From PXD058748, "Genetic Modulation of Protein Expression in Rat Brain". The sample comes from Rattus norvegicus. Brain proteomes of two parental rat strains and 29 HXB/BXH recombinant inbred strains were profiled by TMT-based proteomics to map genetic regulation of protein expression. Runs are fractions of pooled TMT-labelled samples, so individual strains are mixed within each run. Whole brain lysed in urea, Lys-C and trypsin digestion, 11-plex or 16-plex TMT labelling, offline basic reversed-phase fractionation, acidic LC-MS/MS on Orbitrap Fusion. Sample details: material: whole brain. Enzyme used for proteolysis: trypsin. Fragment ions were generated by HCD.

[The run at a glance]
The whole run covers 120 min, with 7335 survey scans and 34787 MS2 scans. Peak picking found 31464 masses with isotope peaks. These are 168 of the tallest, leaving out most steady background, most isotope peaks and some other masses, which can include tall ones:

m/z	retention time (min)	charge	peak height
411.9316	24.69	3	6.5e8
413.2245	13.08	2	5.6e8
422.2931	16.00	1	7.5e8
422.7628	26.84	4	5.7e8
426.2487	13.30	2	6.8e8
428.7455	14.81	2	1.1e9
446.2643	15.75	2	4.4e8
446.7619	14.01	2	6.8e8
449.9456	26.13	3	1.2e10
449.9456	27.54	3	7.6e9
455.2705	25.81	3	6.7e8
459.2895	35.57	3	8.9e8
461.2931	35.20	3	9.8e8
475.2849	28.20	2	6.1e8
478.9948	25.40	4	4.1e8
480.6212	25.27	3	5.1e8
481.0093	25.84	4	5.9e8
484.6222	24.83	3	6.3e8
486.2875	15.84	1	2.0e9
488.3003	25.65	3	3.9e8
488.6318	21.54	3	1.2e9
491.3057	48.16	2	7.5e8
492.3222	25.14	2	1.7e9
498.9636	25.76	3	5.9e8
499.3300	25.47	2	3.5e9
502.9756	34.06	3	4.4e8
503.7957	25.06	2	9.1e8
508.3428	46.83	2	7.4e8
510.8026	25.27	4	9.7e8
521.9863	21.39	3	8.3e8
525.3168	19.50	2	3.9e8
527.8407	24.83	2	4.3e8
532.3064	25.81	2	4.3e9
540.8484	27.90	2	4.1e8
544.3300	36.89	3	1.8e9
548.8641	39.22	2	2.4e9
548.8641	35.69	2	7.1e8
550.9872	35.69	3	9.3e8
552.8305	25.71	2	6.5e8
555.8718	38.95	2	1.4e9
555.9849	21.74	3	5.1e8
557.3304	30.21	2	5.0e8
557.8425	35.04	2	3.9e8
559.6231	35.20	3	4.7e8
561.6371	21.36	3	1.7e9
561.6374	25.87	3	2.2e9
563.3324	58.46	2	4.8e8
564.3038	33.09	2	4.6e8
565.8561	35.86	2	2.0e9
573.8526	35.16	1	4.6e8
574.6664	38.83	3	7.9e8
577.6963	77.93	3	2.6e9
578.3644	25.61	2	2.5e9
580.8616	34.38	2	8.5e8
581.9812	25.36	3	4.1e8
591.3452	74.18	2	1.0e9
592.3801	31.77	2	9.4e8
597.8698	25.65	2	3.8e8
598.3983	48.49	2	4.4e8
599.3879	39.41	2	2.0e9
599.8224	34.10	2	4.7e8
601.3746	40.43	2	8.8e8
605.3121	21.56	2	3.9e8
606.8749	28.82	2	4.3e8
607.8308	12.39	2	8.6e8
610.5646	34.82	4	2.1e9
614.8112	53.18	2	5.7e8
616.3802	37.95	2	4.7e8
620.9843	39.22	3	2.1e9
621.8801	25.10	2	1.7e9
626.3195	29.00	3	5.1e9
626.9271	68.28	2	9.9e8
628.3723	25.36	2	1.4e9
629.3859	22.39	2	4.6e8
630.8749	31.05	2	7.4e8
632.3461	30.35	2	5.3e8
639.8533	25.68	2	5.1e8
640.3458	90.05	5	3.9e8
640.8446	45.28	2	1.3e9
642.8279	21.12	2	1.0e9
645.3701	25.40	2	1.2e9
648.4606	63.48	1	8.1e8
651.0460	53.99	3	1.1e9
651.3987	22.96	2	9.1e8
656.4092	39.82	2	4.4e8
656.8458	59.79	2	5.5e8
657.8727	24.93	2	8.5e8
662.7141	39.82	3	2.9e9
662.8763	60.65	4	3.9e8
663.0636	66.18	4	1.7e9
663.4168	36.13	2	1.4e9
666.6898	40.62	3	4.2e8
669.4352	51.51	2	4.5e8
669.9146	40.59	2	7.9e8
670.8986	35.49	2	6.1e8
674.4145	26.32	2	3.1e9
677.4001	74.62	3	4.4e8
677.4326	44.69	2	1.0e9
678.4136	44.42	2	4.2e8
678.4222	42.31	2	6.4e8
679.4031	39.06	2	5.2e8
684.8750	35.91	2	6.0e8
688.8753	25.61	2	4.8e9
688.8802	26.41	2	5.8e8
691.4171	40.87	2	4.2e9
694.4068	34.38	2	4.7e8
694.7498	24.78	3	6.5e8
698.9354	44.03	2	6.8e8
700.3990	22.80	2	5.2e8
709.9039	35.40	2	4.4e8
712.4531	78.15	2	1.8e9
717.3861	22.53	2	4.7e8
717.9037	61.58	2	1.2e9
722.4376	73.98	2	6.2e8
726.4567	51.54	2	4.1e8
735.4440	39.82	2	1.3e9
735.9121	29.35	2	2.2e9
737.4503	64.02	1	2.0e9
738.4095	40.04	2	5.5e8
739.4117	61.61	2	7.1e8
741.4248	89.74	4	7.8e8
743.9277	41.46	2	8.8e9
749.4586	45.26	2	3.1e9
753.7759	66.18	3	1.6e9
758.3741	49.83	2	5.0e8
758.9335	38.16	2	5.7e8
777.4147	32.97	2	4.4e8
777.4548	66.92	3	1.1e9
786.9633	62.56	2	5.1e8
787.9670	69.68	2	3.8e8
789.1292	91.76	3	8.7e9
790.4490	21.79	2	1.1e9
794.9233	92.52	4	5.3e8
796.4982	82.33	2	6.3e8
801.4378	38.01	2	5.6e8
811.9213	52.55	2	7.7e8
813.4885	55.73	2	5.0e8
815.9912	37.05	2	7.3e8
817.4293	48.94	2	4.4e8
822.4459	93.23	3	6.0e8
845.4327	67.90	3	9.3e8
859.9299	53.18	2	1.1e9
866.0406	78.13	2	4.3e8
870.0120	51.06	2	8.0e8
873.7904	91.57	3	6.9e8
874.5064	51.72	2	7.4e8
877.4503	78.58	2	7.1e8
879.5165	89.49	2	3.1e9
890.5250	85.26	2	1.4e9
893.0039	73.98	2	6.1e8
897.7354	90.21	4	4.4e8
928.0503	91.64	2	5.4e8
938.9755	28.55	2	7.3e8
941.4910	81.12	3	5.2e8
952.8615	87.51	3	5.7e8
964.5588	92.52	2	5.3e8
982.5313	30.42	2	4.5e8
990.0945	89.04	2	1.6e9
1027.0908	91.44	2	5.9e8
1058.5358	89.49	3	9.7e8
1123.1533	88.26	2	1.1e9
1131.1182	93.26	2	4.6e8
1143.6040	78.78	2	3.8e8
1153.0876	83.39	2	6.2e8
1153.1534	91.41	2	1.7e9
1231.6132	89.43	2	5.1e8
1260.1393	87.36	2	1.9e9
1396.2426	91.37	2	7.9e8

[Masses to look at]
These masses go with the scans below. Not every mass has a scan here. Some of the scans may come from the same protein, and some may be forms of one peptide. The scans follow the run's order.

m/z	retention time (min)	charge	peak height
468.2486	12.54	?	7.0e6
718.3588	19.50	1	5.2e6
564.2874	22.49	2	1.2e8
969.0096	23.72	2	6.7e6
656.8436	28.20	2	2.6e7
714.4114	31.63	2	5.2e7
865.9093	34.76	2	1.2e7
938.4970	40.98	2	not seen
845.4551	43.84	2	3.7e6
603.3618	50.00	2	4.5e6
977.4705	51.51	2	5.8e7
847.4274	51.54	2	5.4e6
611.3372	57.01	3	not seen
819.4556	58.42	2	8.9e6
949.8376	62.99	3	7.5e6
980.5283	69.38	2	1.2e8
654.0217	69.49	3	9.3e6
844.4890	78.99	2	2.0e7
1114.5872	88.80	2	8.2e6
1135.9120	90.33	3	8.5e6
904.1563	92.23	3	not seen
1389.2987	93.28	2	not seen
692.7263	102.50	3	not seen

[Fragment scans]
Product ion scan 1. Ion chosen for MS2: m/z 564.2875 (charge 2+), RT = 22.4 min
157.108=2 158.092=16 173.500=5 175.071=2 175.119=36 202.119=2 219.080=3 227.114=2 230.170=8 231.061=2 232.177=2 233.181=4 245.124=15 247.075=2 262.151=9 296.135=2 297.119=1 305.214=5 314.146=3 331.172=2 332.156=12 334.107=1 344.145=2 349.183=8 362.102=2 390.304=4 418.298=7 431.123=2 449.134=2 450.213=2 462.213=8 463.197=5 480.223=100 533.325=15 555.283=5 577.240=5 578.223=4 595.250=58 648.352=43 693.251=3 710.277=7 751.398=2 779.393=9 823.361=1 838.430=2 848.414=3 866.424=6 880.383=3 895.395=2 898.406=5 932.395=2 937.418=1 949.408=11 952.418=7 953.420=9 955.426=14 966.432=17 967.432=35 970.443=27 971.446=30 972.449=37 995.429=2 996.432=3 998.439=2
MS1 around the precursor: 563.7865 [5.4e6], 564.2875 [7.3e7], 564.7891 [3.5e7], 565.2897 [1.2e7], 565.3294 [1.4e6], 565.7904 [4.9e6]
Proposed sequence: [TMTpro]-IDDMSSR, 99%
Protein: Heat shock factor-binding protein 1 (Hsbp1, Q8K3X8)
What each peak is: y1 at 175.119, y2 at 262.151, y3 at 349.183, y4 at 480.223, y5 at 595.250, y6 at 710.277, b1 at 418.298, b2 at 533.325, b3 at 648.352, b4 at 779.393, b5 at 866.424, y1-H2O at 157.108, y1-NH3 at 158.092, y2-NH3 at 245.124, y3-H2O at 331.172, y3-NH3 at 332.156, y4-H2O at 462.213, y4-NH3 at 463.197, y5-H2O at 577.240, y5-NH3 at 578.223, y6-NH3 at 693.251, b5-H2O at 848.414, a1 at 390.304, a4 at 751.398, a5 at 838.430, p-H2O^2+ at 555.283, internal SS at 175.071, internal MS at 219.080, internal DD at 231.061, internal DM at 247.075, internal DMS at 334.107, internal DDM at 362.102, internal DDMS at 449.134, cleaved tag at 305.214

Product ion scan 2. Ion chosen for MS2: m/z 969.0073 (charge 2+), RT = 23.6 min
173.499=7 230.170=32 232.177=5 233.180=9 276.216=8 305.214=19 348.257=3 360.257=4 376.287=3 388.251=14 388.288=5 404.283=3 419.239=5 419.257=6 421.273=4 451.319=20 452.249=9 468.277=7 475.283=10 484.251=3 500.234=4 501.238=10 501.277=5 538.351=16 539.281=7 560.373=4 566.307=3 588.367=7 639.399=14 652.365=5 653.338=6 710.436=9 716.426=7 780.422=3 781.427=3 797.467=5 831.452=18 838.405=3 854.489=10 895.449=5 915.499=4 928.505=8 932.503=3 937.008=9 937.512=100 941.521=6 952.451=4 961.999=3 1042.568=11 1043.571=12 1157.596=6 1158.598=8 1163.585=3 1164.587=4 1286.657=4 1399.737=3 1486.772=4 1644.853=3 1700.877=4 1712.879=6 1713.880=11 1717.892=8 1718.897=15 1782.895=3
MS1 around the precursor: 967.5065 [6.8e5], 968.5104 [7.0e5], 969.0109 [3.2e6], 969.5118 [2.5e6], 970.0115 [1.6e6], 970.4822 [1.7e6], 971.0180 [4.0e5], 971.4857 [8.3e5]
Proposed sequence: [TMTpro]-M[Oxidation]SLQDTSGSATSK[TMTpro], 99%
Protein: Microtubule-associated protein 2 (Map2, P15146)
What each peak is: y1 at 451.319, y2 at 538.351, y3 at 639.399, y4 at 710.436, y5 at 797.467, y6 at 854.489, y7 at 941.521, y8 at 1042.568, y9 at 1157.596, b1 at 452.249, b2 at 539.281, b3 at 652.365, b4 at 780.422, b5 at 895.449, y6-NH3^2+ at 419.239, b2-CH4SO at 475.283, b3-CH4SO at 588.367, b4-CH4SO at 716.426, b5-CH4SO at 831.452, b6-CH4SO at 932.503, b9-CH4SO at 1163.585, p-CH4SO^2+ at 937.008, cleaved tag at 305.214, y8 isotope at 1043.571, y9 isotope at 1158.598, b9-CH4SO isotope at 1164.587

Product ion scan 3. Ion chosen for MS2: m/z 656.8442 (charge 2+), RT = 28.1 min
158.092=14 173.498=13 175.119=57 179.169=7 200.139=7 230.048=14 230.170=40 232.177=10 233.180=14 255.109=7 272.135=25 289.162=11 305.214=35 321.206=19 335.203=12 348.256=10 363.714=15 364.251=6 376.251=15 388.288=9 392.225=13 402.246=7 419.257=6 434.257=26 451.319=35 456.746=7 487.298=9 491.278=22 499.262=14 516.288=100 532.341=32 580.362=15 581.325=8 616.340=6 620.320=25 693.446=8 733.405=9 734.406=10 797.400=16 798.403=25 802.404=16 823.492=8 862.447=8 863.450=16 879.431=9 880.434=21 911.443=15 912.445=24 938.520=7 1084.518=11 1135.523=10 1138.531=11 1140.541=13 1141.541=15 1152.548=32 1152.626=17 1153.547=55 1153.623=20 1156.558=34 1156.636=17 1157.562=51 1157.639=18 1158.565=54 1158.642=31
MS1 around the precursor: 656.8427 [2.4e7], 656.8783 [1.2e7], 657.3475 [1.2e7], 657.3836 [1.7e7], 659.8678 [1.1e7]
Proposed sequence: [TMTpro]-EFTDNINR, 99%
Protein: Iron-sulfur cluster co-chaperone protein HscB (Hscb, D3ZME7)
What each peak is: y1 at 175.119, y2 at 289.162, y3 at 402.246, y4 at 516.288, y7 at 879.431, b1 at 434.257, b2 at 581.325, b4 at 797.400, b5 at 911.443, y1-NH3 at 158.092, y2-NH3 at 272.135, y4-NH3 at 499.262, cleaved tag at 305.214

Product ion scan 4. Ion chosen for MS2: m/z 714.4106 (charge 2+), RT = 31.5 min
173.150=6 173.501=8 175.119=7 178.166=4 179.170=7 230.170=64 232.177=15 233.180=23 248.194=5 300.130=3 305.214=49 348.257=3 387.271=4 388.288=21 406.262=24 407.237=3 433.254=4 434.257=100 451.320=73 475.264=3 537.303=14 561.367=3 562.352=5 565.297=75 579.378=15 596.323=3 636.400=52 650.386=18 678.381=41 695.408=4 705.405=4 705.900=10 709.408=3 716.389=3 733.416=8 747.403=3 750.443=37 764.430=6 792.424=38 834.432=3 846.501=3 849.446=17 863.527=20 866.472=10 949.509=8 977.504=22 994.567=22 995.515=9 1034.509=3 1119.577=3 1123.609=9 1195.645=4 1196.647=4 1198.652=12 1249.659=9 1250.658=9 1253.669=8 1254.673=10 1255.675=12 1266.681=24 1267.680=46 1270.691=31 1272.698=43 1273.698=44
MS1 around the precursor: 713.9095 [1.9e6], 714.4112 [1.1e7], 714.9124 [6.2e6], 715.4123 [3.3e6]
Proposed sequence: [TMTpro]-EMLNGQK[TMTpro], 99%
Protein: Glycerol-3-phosphate dehydrogenase [NAD(+)], cytoplasmic (Gpd1, O35077)
What each peak is: y1 at 451.320, y2 at 579.378, y3 at 636.400, y4 at 750.443, y5 at 863.527, y6 at 994.567, b1 at 434.257, b2 at 565.297, b3 at 678.381, b4 at 792.424, b5 at 849.446, b6 at 977.504, y2-H2O at 561.367, y2-NH3 at 562.352, y4-NH3 at 733.416, y5-NH3 at 846.501, a1 at 406.262, a2 at 537.303, a3 at 650.386, a4 at 764.430, a6 at 949.509, p-H2O^2+ at 705.405, p-NH3^2+ at 705.900, internal NGQ at 300.130, cleaved tag at 305.214

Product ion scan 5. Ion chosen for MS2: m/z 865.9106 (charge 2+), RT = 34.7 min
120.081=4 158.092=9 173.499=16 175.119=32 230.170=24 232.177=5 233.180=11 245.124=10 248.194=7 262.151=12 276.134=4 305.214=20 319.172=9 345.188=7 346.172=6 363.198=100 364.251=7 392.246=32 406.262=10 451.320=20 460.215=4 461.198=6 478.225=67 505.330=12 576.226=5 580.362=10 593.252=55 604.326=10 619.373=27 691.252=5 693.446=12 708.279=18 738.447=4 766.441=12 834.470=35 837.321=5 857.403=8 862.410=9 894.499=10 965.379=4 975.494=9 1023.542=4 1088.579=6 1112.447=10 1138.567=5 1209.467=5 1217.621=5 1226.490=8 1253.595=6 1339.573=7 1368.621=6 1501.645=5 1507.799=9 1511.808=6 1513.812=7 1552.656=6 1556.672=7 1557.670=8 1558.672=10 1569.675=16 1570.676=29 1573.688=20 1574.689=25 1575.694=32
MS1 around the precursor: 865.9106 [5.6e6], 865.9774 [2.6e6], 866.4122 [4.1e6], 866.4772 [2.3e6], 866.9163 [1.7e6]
Proposed sequence: [TMTpro]-SLNFQEDDDTSR, 99%
Protein: Phosphorylated adapter RNA export protein (Phax, Q63068)
What each peak is: y1 at 175.119, y2 at 262.151, y3 at 363.198, y4 at 478.225, y5 at 593.252, y6 at 708.279, y7 at 837.321, y8 at 965.379, y9 at 1112.447, y10 at 1226.490, y11 at 1339.573, b1 at 392.246, b2 at 505.330, b3 at 619.373, b4 at 766.441, b5 at 894.499, b6 at 1023.542, b7 at 1138.567, b8 at 1253.595, b9 at 1368.621, y1-NH3 at 158.092, y2-NH3 at 245.124, y3-H2O at 345.188, y3-NH3 at 346.172, y4-H2O at 460.215, y4-NH3 at 461.198, y5-NH3 at 576.226, y6-NH3 at 691.252, y10-NH3 at 1209.467, a1 at 364.251, a4 at 738.447, p-NH3^2+ at 857.403, internal FQ at 276.134, immonium F at 120.081, cleaved tag at 305.214

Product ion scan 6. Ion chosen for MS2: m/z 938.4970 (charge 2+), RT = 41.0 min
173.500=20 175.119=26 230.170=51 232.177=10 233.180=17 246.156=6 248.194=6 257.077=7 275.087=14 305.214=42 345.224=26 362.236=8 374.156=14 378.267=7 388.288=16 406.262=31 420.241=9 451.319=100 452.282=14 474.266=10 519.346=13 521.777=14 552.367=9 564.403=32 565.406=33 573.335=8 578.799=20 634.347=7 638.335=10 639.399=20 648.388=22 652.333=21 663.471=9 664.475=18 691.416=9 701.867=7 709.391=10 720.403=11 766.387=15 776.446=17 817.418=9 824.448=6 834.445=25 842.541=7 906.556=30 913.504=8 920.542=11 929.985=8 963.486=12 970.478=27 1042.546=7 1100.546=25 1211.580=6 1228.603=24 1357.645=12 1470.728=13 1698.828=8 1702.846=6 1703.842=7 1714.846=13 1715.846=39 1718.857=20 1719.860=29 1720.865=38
Proposed sequence: [TMTpro]-TLEQHENFVEVAR, 99%
Protein: Ankyrin 1 (Ank1, A0A8I5ZJ94)
What each peak is: y1 at 175.119, y2 at 246.156, y3 at 345.224, y4 at 474.266, y5 at 573.335, y6 at 720.403, y7 at 834.445, y8 at 963.486, y9 at 1100.546, y10 at 1228.603, y11 at 1357.645, y12 at 1470.728, b1 at 406.262, b2 at 519.346, b3 at 648.388, b4 at 776.446, b5 at 913.504, b6 at 1042.546, b6^2+ at 521.777, b7^2+ at 578.799, b8^2+ at 652.333, b9^2+ at 701.867, b10^2+ at 766.387, y7-NH3 at 817.418, y10-NH3 at 1211.580, a1 at 378.267, p-NH3^2+ at 929.985, cleaved tag at 305.214

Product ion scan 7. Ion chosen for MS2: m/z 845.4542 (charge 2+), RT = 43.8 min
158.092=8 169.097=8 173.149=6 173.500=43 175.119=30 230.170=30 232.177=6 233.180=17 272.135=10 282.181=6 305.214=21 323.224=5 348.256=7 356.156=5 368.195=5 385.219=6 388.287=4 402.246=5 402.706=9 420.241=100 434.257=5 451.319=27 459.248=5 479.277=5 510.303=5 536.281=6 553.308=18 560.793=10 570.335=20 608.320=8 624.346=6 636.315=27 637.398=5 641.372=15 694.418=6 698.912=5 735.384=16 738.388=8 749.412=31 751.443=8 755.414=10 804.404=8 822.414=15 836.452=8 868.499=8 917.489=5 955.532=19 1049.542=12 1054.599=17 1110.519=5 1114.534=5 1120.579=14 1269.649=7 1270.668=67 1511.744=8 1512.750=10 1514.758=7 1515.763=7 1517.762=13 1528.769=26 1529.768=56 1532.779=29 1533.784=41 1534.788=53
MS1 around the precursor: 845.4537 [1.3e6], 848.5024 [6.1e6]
Proposed sequence: [TMTpro]-DSEVSLNAPAINR, 99%
Protein: NHS-like 1 (Nhsl1, A0A8I6ASC1)
What each peak is: y1 at 175.119, y3 at 402.246, y5 at 570.335, y6 at 641.372, y7 at 755.414, y8 at 868.499, y9 at 955.532, y10 at 1054.599, y12 at 1270.668, b1 at 420.241, b3 at 636.315, b4 at 735.384, b5 at 822.414, b7 at 1049.542, b8 at 1120.579, y1-NH3 at 158.092, y2-NH3 at 272.135, y3-NH3 at 385.219, y5-NH3 at 553.308, y6-NH3 at 624.346, y7-NH3 at 738.388, b5-H2O at 804.404, b6-H2O at 917.489, a2 at 479.277, a3 at 608.320, p-H2O^2+ at 836.452, internal AP at 169.097, internal PAI at 282.181, cleaved tag at 305.214

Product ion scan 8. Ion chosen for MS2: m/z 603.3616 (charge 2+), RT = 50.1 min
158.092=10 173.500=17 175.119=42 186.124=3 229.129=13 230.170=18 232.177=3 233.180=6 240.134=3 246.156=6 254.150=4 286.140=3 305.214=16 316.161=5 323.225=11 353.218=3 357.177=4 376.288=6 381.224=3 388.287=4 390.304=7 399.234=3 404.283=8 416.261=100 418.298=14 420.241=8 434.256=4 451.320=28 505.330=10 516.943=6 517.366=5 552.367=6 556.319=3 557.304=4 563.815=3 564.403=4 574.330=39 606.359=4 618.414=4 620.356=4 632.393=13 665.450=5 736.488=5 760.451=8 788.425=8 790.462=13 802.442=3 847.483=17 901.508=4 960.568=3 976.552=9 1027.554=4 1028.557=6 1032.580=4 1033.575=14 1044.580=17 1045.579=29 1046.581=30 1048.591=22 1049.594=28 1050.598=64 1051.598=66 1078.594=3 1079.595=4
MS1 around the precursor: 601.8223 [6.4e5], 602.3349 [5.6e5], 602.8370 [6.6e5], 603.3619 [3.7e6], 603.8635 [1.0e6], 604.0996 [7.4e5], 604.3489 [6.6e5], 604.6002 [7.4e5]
Proposed sequence: [TMTpro]-VLDQLSAR, 98%
Protein: Pituitary adenylate cyclase-activating polypeptide (Adcyap1, P13589)
What each peak is: y1 at 175.119, y2 at 246.156, y5 at 574.330, y7 at 802.442, b1 at 404.283, b2 at 517.366, b3 at 632.393, b4 at 760.451, b6 at 960.568, y1-NH3 at 158.092, y2-NH3 at 229.129, y3-NH3 at 316.161, y5-H2O at 556.319, y5-NH3 at 557.304, a1 at 376.288, internal LDQ at 357.177, cleaved tag at 305.214

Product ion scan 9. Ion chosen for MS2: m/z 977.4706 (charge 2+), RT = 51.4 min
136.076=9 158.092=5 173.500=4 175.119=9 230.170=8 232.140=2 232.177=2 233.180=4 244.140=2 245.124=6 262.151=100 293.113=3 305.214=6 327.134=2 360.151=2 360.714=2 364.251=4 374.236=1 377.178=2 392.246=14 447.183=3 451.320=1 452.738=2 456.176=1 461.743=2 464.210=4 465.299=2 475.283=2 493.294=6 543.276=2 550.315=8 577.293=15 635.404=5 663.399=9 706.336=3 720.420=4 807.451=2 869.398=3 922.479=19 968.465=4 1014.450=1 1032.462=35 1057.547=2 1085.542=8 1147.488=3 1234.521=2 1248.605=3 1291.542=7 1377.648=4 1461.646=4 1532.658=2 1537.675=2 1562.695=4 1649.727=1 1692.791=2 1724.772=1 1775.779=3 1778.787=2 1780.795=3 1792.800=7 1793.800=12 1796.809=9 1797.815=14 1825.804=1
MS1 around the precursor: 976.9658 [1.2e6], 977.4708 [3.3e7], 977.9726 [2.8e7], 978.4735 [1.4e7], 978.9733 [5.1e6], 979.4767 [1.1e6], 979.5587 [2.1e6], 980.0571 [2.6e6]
Proposed sequence: [TMTpro]-STGLGSDYYELSDSR, 99%
Protein: Microtubule-associated protein 2 (Map2, P15146)
What each peak is: y1 at 175.119, y2 at 262.151, y3 at 377.178, y4 at 464.210, y5 at 577.293, y6 at 706.336, y7 at 869.398, y8 at 1032.462, y9 at 1147.488, y10 at 1234.521, y11 at 1291.542, y13 at 1461.646, y14 at 1562.695, b1 at 392.246, b2 at 493.294, b3 at 550.315, b4 at 663.399, b5 at 720.420, b6 at 807.451, b7 at 922.479, b8 at 1085.542, b9 at 1248.605, b10 at 1377.648, b13 at 1692.791, y1-NH3 at 158.092, y2-H2O at 244.140, y2-NH3 at 245.124, y3-NH3 at 360.151, y4-NH3 at 447.183, y8-H2O at 1014.450, b2-H2O at 475.283, a1 at 364.251, a2 at 465.299, a4 at 635.404, a8 at 1057.547, p-H2O^2+ at 968.465, internal YE at 293.113, internal YY at 327.134, internal YYE at 456.176, immonium Y at 136.076, cleaved tag at 305.214

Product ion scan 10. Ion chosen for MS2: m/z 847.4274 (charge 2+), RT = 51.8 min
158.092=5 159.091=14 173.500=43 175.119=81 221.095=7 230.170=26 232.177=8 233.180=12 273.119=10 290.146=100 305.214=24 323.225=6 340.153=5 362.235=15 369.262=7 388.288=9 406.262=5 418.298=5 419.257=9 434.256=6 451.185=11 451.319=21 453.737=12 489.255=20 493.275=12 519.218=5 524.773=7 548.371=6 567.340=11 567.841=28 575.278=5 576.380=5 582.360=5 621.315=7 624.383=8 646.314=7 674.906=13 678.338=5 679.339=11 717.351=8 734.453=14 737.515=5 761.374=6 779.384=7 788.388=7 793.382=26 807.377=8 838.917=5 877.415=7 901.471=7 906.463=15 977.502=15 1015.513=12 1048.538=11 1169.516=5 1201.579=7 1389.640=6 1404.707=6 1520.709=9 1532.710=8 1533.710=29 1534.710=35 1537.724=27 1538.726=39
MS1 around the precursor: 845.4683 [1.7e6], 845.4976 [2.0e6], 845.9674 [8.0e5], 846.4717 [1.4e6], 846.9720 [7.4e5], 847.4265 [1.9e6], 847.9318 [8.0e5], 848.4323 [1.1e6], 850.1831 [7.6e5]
Proposed sequence: [TMTpro]-GMGENLAAAAVDDR, 99%
Protein: Pituitary adenylate cyclase-activating polypeptide (Adcyap1, P13589)
What each peak is: y1 at 175.119, y2 at 290.146, y5 at 575.278, y6 at 646.314, y7 at 717.351, y8 at 788.388, y9 at 901.471, y10 at 1015.513, y12 at 1201.579, b1 at 362.235, b2 at 493.275, b4 at 679.339, b5 at 793.382, b6 at 906.463, b7 at 977.502, b8 at 1048.538, b12 at 1404.707, y1-NH3 at 158.092, y2-NH3 at 273.119, p-NH3^2+ at 838.917, cleaved tag at 305.214

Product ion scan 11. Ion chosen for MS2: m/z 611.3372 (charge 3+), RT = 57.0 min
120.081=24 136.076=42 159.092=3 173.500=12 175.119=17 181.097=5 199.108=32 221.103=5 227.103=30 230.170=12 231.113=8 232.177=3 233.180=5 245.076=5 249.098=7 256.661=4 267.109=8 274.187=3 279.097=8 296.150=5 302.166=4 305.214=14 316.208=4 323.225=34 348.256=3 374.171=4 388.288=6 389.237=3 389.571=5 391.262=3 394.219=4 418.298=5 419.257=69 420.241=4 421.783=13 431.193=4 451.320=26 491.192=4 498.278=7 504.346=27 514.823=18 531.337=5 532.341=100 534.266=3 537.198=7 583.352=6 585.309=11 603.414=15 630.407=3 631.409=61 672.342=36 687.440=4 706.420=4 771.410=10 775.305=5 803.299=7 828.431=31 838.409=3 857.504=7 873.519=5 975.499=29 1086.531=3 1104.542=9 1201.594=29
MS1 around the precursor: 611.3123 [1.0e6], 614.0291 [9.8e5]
Proposed sequence: [TMTpro]-NLVPEFGVSSSHVR, 99%
Protein: CDP-diacylglycerol--glycerol-3-phosphate 3-phosphatidyltransferase (Pgs1, A6HL41)
What each peak is: y1 at 175.119, y2 at 274.187, y4 at 498.278, y5 at 585.309, y6 at 672.342, y7 at 771.410, y8 at 828.431, y9 at 975.499, y10 at 1104.542, y11 at 1201.594, b1 at 419.257, b2 at 532.341, b3 at 631.409, b5 at 857.504, y3-NH3 at 394.219, y10-H2O at 1086.531, a1 at 391.262, a2 at 504.346, a3 at 603.414, internal PE-CO at 199.108, internal PE at 227.103, internal PEF at 374.171, internal PEFG at 431.193, immonium F at 120.081, cleaved tag at 305.214

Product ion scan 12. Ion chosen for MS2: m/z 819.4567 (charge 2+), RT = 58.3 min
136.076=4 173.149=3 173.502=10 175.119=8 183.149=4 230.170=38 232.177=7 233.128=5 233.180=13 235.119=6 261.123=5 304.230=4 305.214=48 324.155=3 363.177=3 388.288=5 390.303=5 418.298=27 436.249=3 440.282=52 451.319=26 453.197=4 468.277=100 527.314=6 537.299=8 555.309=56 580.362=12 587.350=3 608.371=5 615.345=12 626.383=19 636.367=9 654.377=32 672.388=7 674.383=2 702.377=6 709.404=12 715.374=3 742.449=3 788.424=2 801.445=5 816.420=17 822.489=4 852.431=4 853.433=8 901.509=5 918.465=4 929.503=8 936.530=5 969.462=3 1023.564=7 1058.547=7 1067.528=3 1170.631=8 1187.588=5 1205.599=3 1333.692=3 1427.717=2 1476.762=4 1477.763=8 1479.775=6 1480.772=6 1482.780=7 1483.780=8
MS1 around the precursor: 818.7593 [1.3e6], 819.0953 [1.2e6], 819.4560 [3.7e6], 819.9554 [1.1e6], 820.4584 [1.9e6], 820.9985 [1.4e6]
Proposed sequence: [TMTpro]-YFSNIEEK[TMTpro], 99%
Protein: Iron-sulfur cluster co-chaperone protein HscB (Hscb, D3ZME7)
What each peak is: y1 at 451.319, y2 at 580.362, y3 at 709.404, y4 at 822.489, y5 at 936.530, y6 at 1023.564, y7 at 1170.631, b1 at 468.277, b2 at 615.345, b3 at 702.377, b4 at 816.420, b5 at 929.503, b6 at 1058.547, b7 at 1187.588, a1 at 440.282, a2 at 587.350, a3 at 674.383, a4 at 788.424, a5 at 901.509, immonium Y at 136.076, cleaved tag at 305.214

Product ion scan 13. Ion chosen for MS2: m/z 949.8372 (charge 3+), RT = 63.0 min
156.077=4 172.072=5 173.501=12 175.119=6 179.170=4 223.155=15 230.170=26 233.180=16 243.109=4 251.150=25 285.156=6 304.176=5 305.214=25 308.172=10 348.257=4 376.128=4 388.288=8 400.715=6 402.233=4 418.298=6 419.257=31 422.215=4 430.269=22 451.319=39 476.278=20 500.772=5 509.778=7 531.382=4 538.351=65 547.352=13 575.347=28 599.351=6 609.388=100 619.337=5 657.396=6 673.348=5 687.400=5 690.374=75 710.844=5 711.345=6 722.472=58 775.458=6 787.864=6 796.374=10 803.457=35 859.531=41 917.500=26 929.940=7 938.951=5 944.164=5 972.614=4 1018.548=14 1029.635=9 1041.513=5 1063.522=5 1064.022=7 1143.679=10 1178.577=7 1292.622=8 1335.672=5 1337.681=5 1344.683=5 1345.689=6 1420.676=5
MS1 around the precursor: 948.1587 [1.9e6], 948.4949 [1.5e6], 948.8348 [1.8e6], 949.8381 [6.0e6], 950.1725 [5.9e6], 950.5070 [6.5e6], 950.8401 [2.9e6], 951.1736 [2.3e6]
Proposed sequence: [TMTpro]-NGVDINTC[Carbamidomethyl]NQNGLNGLHLASK[TMTpro], 99%
Protein: Ankyrin 1 (Ank1, A0A8I5ZJ94)
What each peak is: y1 at 451.319, y2 at 538.351, y3 at 609.388, y4 at 722.472, y5 at 859.531, y5^2+ at 430.269, y6 at 972.614, y7 at 1029.635, y8 at 1143.679, y10^2+ at 657.396, b1 at 419.257, b2 at 476.278, b3 at 575.347, b4 at 690.374, b5 at 803.457, b6 at 917.500, b7 at 1018.548, b8 at 1178.577, b9 at 1292.622, b10 at 1420.676, b17^2+ at 1063.522, b4-NH3 at 673.348, a3 at 547.352, a5 at 775.458, p-NH3^3+ at 944.164, internal NG at 172.072, internal LH-CO at 223.155, internal NQ at 243.109, internal LH at 251.150, internal NGL at 285.156, internal GLH at 308.172, internal NTC[Carbamidomethyl] at 376.128, internal NGLH at 422.215, cleaved tag at 305.214, b17^2+ isotope at 1064.022

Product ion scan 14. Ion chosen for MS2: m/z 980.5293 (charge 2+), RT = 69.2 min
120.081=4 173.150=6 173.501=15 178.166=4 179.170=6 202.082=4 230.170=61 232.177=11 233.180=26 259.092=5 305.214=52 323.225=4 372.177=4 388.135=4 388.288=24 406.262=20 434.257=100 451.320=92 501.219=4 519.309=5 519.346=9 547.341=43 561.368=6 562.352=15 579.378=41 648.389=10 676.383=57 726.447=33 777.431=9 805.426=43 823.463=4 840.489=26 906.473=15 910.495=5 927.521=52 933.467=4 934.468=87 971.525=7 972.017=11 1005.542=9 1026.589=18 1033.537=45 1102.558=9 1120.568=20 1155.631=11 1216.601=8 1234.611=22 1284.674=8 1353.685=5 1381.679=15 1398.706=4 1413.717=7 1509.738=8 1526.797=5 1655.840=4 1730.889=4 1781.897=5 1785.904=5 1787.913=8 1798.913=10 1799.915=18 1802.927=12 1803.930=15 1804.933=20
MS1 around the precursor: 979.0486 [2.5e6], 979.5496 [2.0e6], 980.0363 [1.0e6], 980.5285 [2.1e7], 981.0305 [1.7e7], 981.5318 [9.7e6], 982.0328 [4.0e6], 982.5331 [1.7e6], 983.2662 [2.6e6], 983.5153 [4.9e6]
Proposed sequence: [TMTpro]-ELEEEVSNFQK[TMTpro], 99%
Protein: Septin-11 (Septin11, B3GNI6)
What each peak is: y1 at 451.320, y2 at 579.378, y3 at 726.447, y4 at 840.489, y5 at 927.521, y6 at 1026.589, y7 at 1155.631, y8 at 1284.674, y9 at 1413.717, y10 at 1526.797, b1 at 434.257, b2 at 547.341, b3 at 676.383, b4 at 805.426, b5 at 934.468, b6 at 1033.537, b7 at 1120.568, b8 at 1234.611, b9 at 1381.679, b10 at 1509.738, y2-H2O at 561.368, y2-NH3 at 562.352, y4-NH3 at 823.463, y5-NH3 at 910.495, b7-H2O at 1102.558, b8-H2O at 1216.601, a1 at 406.262, a2 at 519.346, a3 at 648.389, a4 at 777.431, a5 at 906.473, a6 at 1005.542, a9 at 1353.685, p-H2O^2+ at 971.525, p-NH3^2+ at 972.017, internal SN at 202.082, internal EE at 259.092, internal LEE at 372.177, internal EEE at 388.135, internal LEEE at 501.219, immonium F at 120.081, cleaved tag at 305.214

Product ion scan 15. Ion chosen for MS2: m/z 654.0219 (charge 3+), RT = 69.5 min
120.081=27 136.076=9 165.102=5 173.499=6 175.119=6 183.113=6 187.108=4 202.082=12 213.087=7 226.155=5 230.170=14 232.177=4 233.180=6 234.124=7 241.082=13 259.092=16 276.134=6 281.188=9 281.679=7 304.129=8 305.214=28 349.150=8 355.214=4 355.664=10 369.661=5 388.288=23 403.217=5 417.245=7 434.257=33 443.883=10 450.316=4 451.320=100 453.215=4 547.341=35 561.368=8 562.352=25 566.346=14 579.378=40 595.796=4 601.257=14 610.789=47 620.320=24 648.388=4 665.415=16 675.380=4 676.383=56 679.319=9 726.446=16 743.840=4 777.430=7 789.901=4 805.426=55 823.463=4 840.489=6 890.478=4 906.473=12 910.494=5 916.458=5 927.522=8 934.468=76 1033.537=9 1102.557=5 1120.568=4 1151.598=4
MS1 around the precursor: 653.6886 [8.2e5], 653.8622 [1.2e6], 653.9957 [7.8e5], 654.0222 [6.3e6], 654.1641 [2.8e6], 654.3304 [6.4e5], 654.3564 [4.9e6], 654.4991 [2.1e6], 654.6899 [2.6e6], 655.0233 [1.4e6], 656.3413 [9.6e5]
Same neutral mass as scan 14, in a different charge state and at about the same time. The peaks in common include scan 14's b5, b6, b7, y1, y2, y3, y4 and y5.
Proposed sequence: [TMTpro]-ELEEEVSNFQK[TMTpro], 99%
Protein: Septin-11 (Septin11, B3GNI6)
What each peak is: y1 at 451.320, y2 at 579.378, y3 at 726.446, y4 at 840.489, y5 at 927.522, b1 at 434.257, b2 at 547.341, b3 at 676.383, b4 at 805.426, b5 at 934.468, b6 at 1033.537, b7 at 1120.568, y2-H2O at 561.368, y2-NH3 at 562.352, y2-NH3^2+ at 281.679, y3-NH3^2+ at 355.214, y4-NH3 at 823.463, y5-NH3 at 910.494, b5-H2O at 916.458, b7-H2O at 1102.557, a3 at 648.388, a4 at 777.430, a5 at 906.473, internal VS at 187.108, internal SN at 202.082, internal EE-H2O at 241.082, internal EE at 259.092, internal FQ at 276.134, internal SNF at 349.150, immonium F at 120.081, cleaved tag at 305.214

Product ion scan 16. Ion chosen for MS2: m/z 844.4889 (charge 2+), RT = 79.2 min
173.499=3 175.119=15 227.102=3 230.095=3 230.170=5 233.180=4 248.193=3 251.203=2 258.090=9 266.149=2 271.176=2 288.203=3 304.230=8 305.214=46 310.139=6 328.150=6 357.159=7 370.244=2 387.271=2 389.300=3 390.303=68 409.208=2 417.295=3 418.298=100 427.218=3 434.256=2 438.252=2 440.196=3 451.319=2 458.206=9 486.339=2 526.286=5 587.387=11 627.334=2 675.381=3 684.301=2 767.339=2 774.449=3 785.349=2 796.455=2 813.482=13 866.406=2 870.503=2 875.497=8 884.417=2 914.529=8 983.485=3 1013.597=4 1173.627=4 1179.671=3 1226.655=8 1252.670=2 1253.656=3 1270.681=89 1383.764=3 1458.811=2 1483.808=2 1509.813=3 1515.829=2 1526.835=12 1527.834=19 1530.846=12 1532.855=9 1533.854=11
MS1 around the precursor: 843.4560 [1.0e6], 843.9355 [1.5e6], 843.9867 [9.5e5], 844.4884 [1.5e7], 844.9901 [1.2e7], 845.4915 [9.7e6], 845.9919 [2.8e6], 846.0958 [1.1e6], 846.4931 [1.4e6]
Proposed sequence: [TMTpro]-IPC[Carbamidomethyl]VTPETVVIR, 99%
Protein: Ankyrin 1 (Ank1, A0A8I5ZJ94)
What each peak is: y1 at 175.119, y2 at 288.203, y3 at 387.271, y4 at 486.339, y5 at 587.387, y7 at 813.482, y8 at 914.529, y9 at 1013.597, y10 at 1173.627, y11 at 1270.681, b1 at 418.298, b3 at 675.381, b4 at 774.449, b5 at 875.497, y2-NH3 at 271.176, y3-NH3 at 370.244, y7-NH3 at 796.455, y11-H2O at 1252.670, y11-NH3 at 1253.656, y11-NH3^2+ at 627.334, a1 at 390.303, internal PE at 227.102, internal PC[Carbamidomethyl]-CO at 230.095, internal PC[Carbamidomethyl] at 258.090, internal TPE-H2O at 310.139, internal TPE at 328.150, internal PC[Carbamidomethyl]V at 357.159, internal VTPE at 427.218, internal PC[Carbamidomethyl]VT at 458.206, internal PETVV at 526.286, internal PC[Carbamidomethyl]VTPE at 684.301, cleaved tag at 305.214

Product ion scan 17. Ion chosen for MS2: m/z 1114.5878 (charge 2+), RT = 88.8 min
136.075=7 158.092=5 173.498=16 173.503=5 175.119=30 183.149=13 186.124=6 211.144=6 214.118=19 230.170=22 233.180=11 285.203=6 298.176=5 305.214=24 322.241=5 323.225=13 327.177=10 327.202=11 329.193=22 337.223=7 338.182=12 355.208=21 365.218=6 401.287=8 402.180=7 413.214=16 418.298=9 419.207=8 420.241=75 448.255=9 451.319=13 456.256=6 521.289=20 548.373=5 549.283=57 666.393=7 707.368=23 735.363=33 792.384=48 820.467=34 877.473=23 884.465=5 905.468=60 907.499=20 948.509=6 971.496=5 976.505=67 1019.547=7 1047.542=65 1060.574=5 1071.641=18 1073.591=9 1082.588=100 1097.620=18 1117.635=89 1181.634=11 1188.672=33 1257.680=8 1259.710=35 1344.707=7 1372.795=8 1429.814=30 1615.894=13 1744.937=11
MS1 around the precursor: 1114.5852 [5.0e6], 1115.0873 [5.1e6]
Proposed sequence: [TMTpro]-DEWGLAAPISPGPLTPM[Oxidation]R, 99%
Protein: Microtubule-associated protein 2 (Map2, P15146)
What each peak is: y1 at 175.119, y3 at 419.207, y8 at 884.465, y9 at 971.496, y11 at 1181.634, b1 at 420.241, b2 at 549.283, b3 at 735.363, b4 at 792.384, b5 at 905.468, b6 at 976.505, b7 at 1047.542, b9 at 1257.680, b10 at 1344.707, y1-NH3 at 158.092, y3-CH4SO at 355.208, y3-NH3 at 402.180, y4-CH4SO at 456.256, y6-CH4SO at 666.393, y8-CH4SO at 820.467, y9-CH4SO at 907.499, y11-CH4SO at 1117.635, y12-CH4SO at 1188.672, y13-CH4SO at 1259.710, y14-CH4SO at 1372.795, y15-CH4SO at 1429.814, y16-CH4SO at 1615.894, y17-CH4SO at 1744.937, a2 at 521.289, a3 at 707.368, a5 at 877.473, a6 at 948.509, a7 at 1019.547, p-CH4SO^2+ at 1082.588, internal PI-CO at 183.149, internal PI at 211.144, internal PIS at 298.176, internal PGPL at 365.218, cleaved tag at 305.214

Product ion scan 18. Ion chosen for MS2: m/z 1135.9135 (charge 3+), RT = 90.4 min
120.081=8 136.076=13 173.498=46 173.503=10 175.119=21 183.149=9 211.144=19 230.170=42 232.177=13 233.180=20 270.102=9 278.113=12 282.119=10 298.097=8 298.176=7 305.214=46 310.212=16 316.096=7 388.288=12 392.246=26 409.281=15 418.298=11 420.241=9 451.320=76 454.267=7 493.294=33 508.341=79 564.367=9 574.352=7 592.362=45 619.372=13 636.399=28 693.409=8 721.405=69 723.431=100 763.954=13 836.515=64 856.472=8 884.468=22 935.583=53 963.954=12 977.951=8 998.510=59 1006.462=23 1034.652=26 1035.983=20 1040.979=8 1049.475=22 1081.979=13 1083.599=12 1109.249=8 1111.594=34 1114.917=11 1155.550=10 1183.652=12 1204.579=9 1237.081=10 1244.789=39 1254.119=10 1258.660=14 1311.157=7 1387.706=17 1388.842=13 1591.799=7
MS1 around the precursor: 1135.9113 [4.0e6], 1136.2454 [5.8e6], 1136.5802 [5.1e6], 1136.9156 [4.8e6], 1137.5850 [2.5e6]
Proposed sequence: [TMTpro]-STVEYNIFEGM[Oxidation]EC[Carbamidomethyl]HGSPLVVISQGK[TMTpro], 99%
Protein: Dihydropyrimidinase-related protein 1 (Crmp1, Q62950)
What each peak is: y1 at 451.320, y2 at 508.341, y3 at 636.399, y4 at 723.431, y5 at 836.515, y6 at 935.583, y7 at 1034.652, y9 at 1244.789, y11 at 1388.842, b1 at 392.246, b2 at 493.294, b3 at 592.362, b4 at 721.405, b5 at 884.468, b6 at 998.510, b7 at 1111.594, b8 at 1258.660, b9 at 1387.706, y3-NH3 at 619.372, b3-H2O at 574.352, a3 at 564.367, a4 at 693.409, a5 at 856.472, a7 at 1083.599, internal PL-CO at 183.149, internal PL at 211.144, internal C[Carbamidomethyl]H-CO at 270.102, internal YN at 278.113, internal HGS at 282.119, internal C[Carbamidomethyl]H at 298.097, internal SPL at 298.176, internal PLV at 310.212, internal PLVV at 409.281, immonium F at 120.081, immonium Y at 136.076, cleaved tag at 305.214

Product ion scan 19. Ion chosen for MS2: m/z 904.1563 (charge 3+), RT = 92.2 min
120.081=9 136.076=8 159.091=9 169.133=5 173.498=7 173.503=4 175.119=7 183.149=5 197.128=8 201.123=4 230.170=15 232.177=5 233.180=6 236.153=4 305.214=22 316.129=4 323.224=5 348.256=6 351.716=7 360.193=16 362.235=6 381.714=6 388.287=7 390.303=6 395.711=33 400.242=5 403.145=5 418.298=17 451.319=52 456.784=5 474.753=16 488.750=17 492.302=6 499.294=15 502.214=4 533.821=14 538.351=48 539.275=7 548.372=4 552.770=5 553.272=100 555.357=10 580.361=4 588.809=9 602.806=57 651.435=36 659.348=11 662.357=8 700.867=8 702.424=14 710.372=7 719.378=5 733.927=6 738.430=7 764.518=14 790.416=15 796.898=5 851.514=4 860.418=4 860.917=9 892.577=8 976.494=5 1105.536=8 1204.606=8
Proposed sequence: [TMTpro]-GHYGAWEVITGDEVQILSK[TMTpro], 99%
Protein: Protein Niban 1 (Niban1, Q9ESN0)
What each peak is: y1 at 451.319, y2 at 538.351, y3 at 651.435, y4 at 764.518, y5 at 892.577, b1 at 362.235, b2 at 499.294, b3 at 662.357, b4 at 719.378, b4^2+ at 360.193, b5 at 790.416, b5^2+ at 395.711, b6 at 976.494, b6^2+ at 488.750, b7 at 1105.536, b7^2+ at 553.272, b8 at 1204.606, b8^2+ at 602.806, b9^2+ at 659.348, b13^2+ at 860.418, b10-H2O^2+ at 700.867, internal LS at 201.123, internal WE at 316.129, internal TGDE at 403.145, immonium Y at 136.076, immonium W at 159.091, cleaved tag at 305.214

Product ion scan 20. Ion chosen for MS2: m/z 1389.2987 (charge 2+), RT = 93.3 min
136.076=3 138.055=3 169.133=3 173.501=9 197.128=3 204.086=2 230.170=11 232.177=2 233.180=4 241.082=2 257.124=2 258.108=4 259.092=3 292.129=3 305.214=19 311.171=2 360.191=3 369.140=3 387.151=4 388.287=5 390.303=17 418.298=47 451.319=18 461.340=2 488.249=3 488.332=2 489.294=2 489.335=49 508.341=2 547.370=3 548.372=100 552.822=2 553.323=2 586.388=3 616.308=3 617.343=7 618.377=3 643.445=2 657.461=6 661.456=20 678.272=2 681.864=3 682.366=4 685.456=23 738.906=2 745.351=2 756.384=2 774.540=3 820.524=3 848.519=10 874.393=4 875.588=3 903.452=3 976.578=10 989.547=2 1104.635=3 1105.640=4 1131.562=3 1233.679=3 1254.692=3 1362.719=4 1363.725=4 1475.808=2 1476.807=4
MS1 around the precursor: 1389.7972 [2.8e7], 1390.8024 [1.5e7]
Proposed sequence: [TMTpro]-IAPVYQQEEIAEGAVTILPK[TMTpro], 99%
Protein: Metabotropic glutamate receptor 8 (Grm8, P70579)
What each peak is: y1 at 451.319, y2 at 548.372, y3 at 661.456, y4 at 774.540, y5 at 875.588, b1 at 418.298, b2 at 489.335, b3 at 586.388, b4 at 685.456, b5 at 848.519, b6 at 976.578, b7 at 1104.635, b8 at 1233.679, b9 at 1362.719, b10 at 1475.808, y3-H2O at 643.445, a1 at 390.303, a2 at 461.340, a4 at 657.461, a5 at 820.524, internal PV-CO at 169.133, internal PV at 197.128, internal EE-H2O at 241.082, internal QQ at 257.124, internal QE at 258.108, internal EE at 259.092, internal YQ at 292.129, internal PVY at 360.191, internal QEE-H2O at 369.140, internal QEE at 387.151, internal PVYQ at 488.249, internal PVYQQ at 616.308, internal PVYQQE at 745.351, immonium Y at 136.076, cleaved tag at 305.214, b7 isotope at 1105.640, b9 isotope at 1363.725, b10 isotope at 1476.807

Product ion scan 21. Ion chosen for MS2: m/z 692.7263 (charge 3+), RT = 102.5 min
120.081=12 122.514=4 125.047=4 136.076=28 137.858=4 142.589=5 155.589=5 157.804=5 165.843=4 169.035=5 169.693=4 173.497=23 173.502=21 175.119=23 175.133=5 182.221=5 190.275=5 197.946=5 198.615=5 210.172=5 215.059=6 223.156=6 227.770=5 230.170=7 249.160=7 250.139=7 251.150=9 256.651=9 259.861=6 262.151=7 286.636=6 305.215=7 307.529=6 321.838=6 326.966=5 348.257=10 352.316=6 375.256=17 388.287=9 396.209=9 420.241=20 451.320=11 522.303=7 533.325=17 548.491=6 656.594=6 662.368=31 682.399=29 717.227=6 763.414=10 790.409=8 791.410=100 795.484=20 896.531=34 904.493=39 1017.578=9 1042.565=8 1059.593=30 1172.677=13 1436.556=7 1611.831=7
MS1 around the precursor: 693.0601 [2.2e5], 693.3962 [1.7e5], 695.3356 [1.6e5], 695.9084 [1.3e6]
Proposed sequence: [TMTpro]-DLEEILYTLGLHLSR, 99%
Protein: Cell division cycle and apoptosis regulator protein 1 (Ccar1, D4A2P1)
What each peak is: y1 at 175.119, y2 at 262.151, y4^2+ at 256.651, y6 at 682.399, y7 at 795.484, y8 at 896.531, y9 at 1059.593, y10 at 1172.677, b1 at 420.241, b2 at 533.325, b3 at 662.368, b4 at 791.410, b5 at 904.493, b6 at 1017.578, y9-NH3 at 1042.565, a4 at 763.414, internal LH-CO at 223.156, internal LH at 251.150, immonium Y at 136.076, cleaved tag at 305.215

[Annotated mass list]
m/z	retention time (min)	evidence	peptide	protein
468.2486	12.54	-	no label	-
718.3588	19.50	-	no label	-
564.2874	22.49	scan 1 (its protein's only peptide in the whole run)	[TMTpro]-IDDMSSR	Hsbp1 (rests on one peptide)
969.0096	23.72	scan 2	[TMTpro]-M[Oxidation]SLQDTSGSATSK[TMTpro]	Map2
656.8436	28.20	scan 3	[TMTpro]-EFTDNINR	Hscb
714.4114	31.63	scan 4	[TMTpro]-EMLNGQK[TMTpro]	Gpd1
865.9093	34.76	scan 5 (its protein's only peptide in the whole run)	[TMTpro]-SLNFQEDDDTSR	Phax (rests on one peptide)
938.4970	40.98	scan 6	[TMTpro]-TLEQHENFVEVAR	Ank1
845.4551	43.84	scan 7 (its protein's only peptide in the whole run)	[TMTpro]-DSEVSLNAPAINR	Nhsl1 (rests on one peptide)
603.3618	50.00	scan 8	[TMTpro]-VLDQLSAR	Adcyap1
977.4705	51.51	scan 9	[TMTpro]-STGLGSDYYELSDSR	Map2
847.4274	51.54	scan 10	[TMTpro]-GMGENLAAAAVDDR	Adcyap1
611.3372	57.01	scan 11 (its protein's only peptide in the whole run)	[TMTpro]-NLVPEFGVSSSHVR	Pgs1 (rests on one peptide)
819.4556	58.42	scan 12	[TMTpro]-YFSNIEEK[TMTpro]	Hscb
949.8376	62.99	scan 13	[TMTpro]-NGVDINTC[Carbamidomethyl]NQNGLNGLHLASK[TMTpro]	Ank1
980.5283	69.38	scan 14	[TMTpro]-ELEEEVSNFQK[TMTpro]	Septin11
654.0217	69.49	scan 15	[TMTpro]-ELEEEVSNFQK[TMTpro]	Septin11
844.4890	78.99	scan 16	[TMTpro]-IPC[Carbamidomethyl]VTPETVVIR	Ank1
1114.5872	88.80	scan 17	[TMTpro]-DEWGLAAPISPGPLTPM[Oxidation]R	Map2
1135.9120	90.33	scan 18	[TMTpro]-STVEYNIFEGM[Oxidation]EC[Carbamidomethyl]HGSPLVVISQGK[TMTpro]	Crmp1
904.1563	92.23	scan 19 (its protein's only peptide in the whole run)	[TMTpro]-GHYGAWEVITGDEVQILSK[TMTpro]	Niban1 (rests on one peptide)
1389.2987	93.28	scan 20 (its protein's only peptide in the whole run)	[TMTpro]-IAPVYQQEEIAEGAVTILPK[TMTpro]	Grm8 (rests on one peptide)
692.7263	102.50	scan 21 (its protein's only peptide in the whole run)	[TMTpro]-DLEEILYTLGLHLSR	Ccar1 (rests on one peptide)

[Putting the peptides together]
- Scans 2, 9 and 17: 3 peptides of Microtubule-associated protein 2 (Map2, P15146). These scans cover residues 276-293, 352-364 and 585-599 of its 1861 residues.
- Scans 3 and 12: 2 peptides of Iron-sulfur cluster co-chaperone protein HscB (Hscb, D3ZME7). These scans cover residues 193-200 and 219-226 of its 234 residues.
- Scans 6, 13 and 16: 3 peptides of Ankyrin 1 (Ank1, A0A8I5ZJ94). These scans cover residues 67-87, 903-914 and 1310-1322 of its 1908 residues.
- Scans 8 and 10: 2 peptides of Pituitary adenylate cyclase-activating polypeptide (Adcyap1, P13589). These scans cover residues 94-101 and 111-124 of its 175 residues.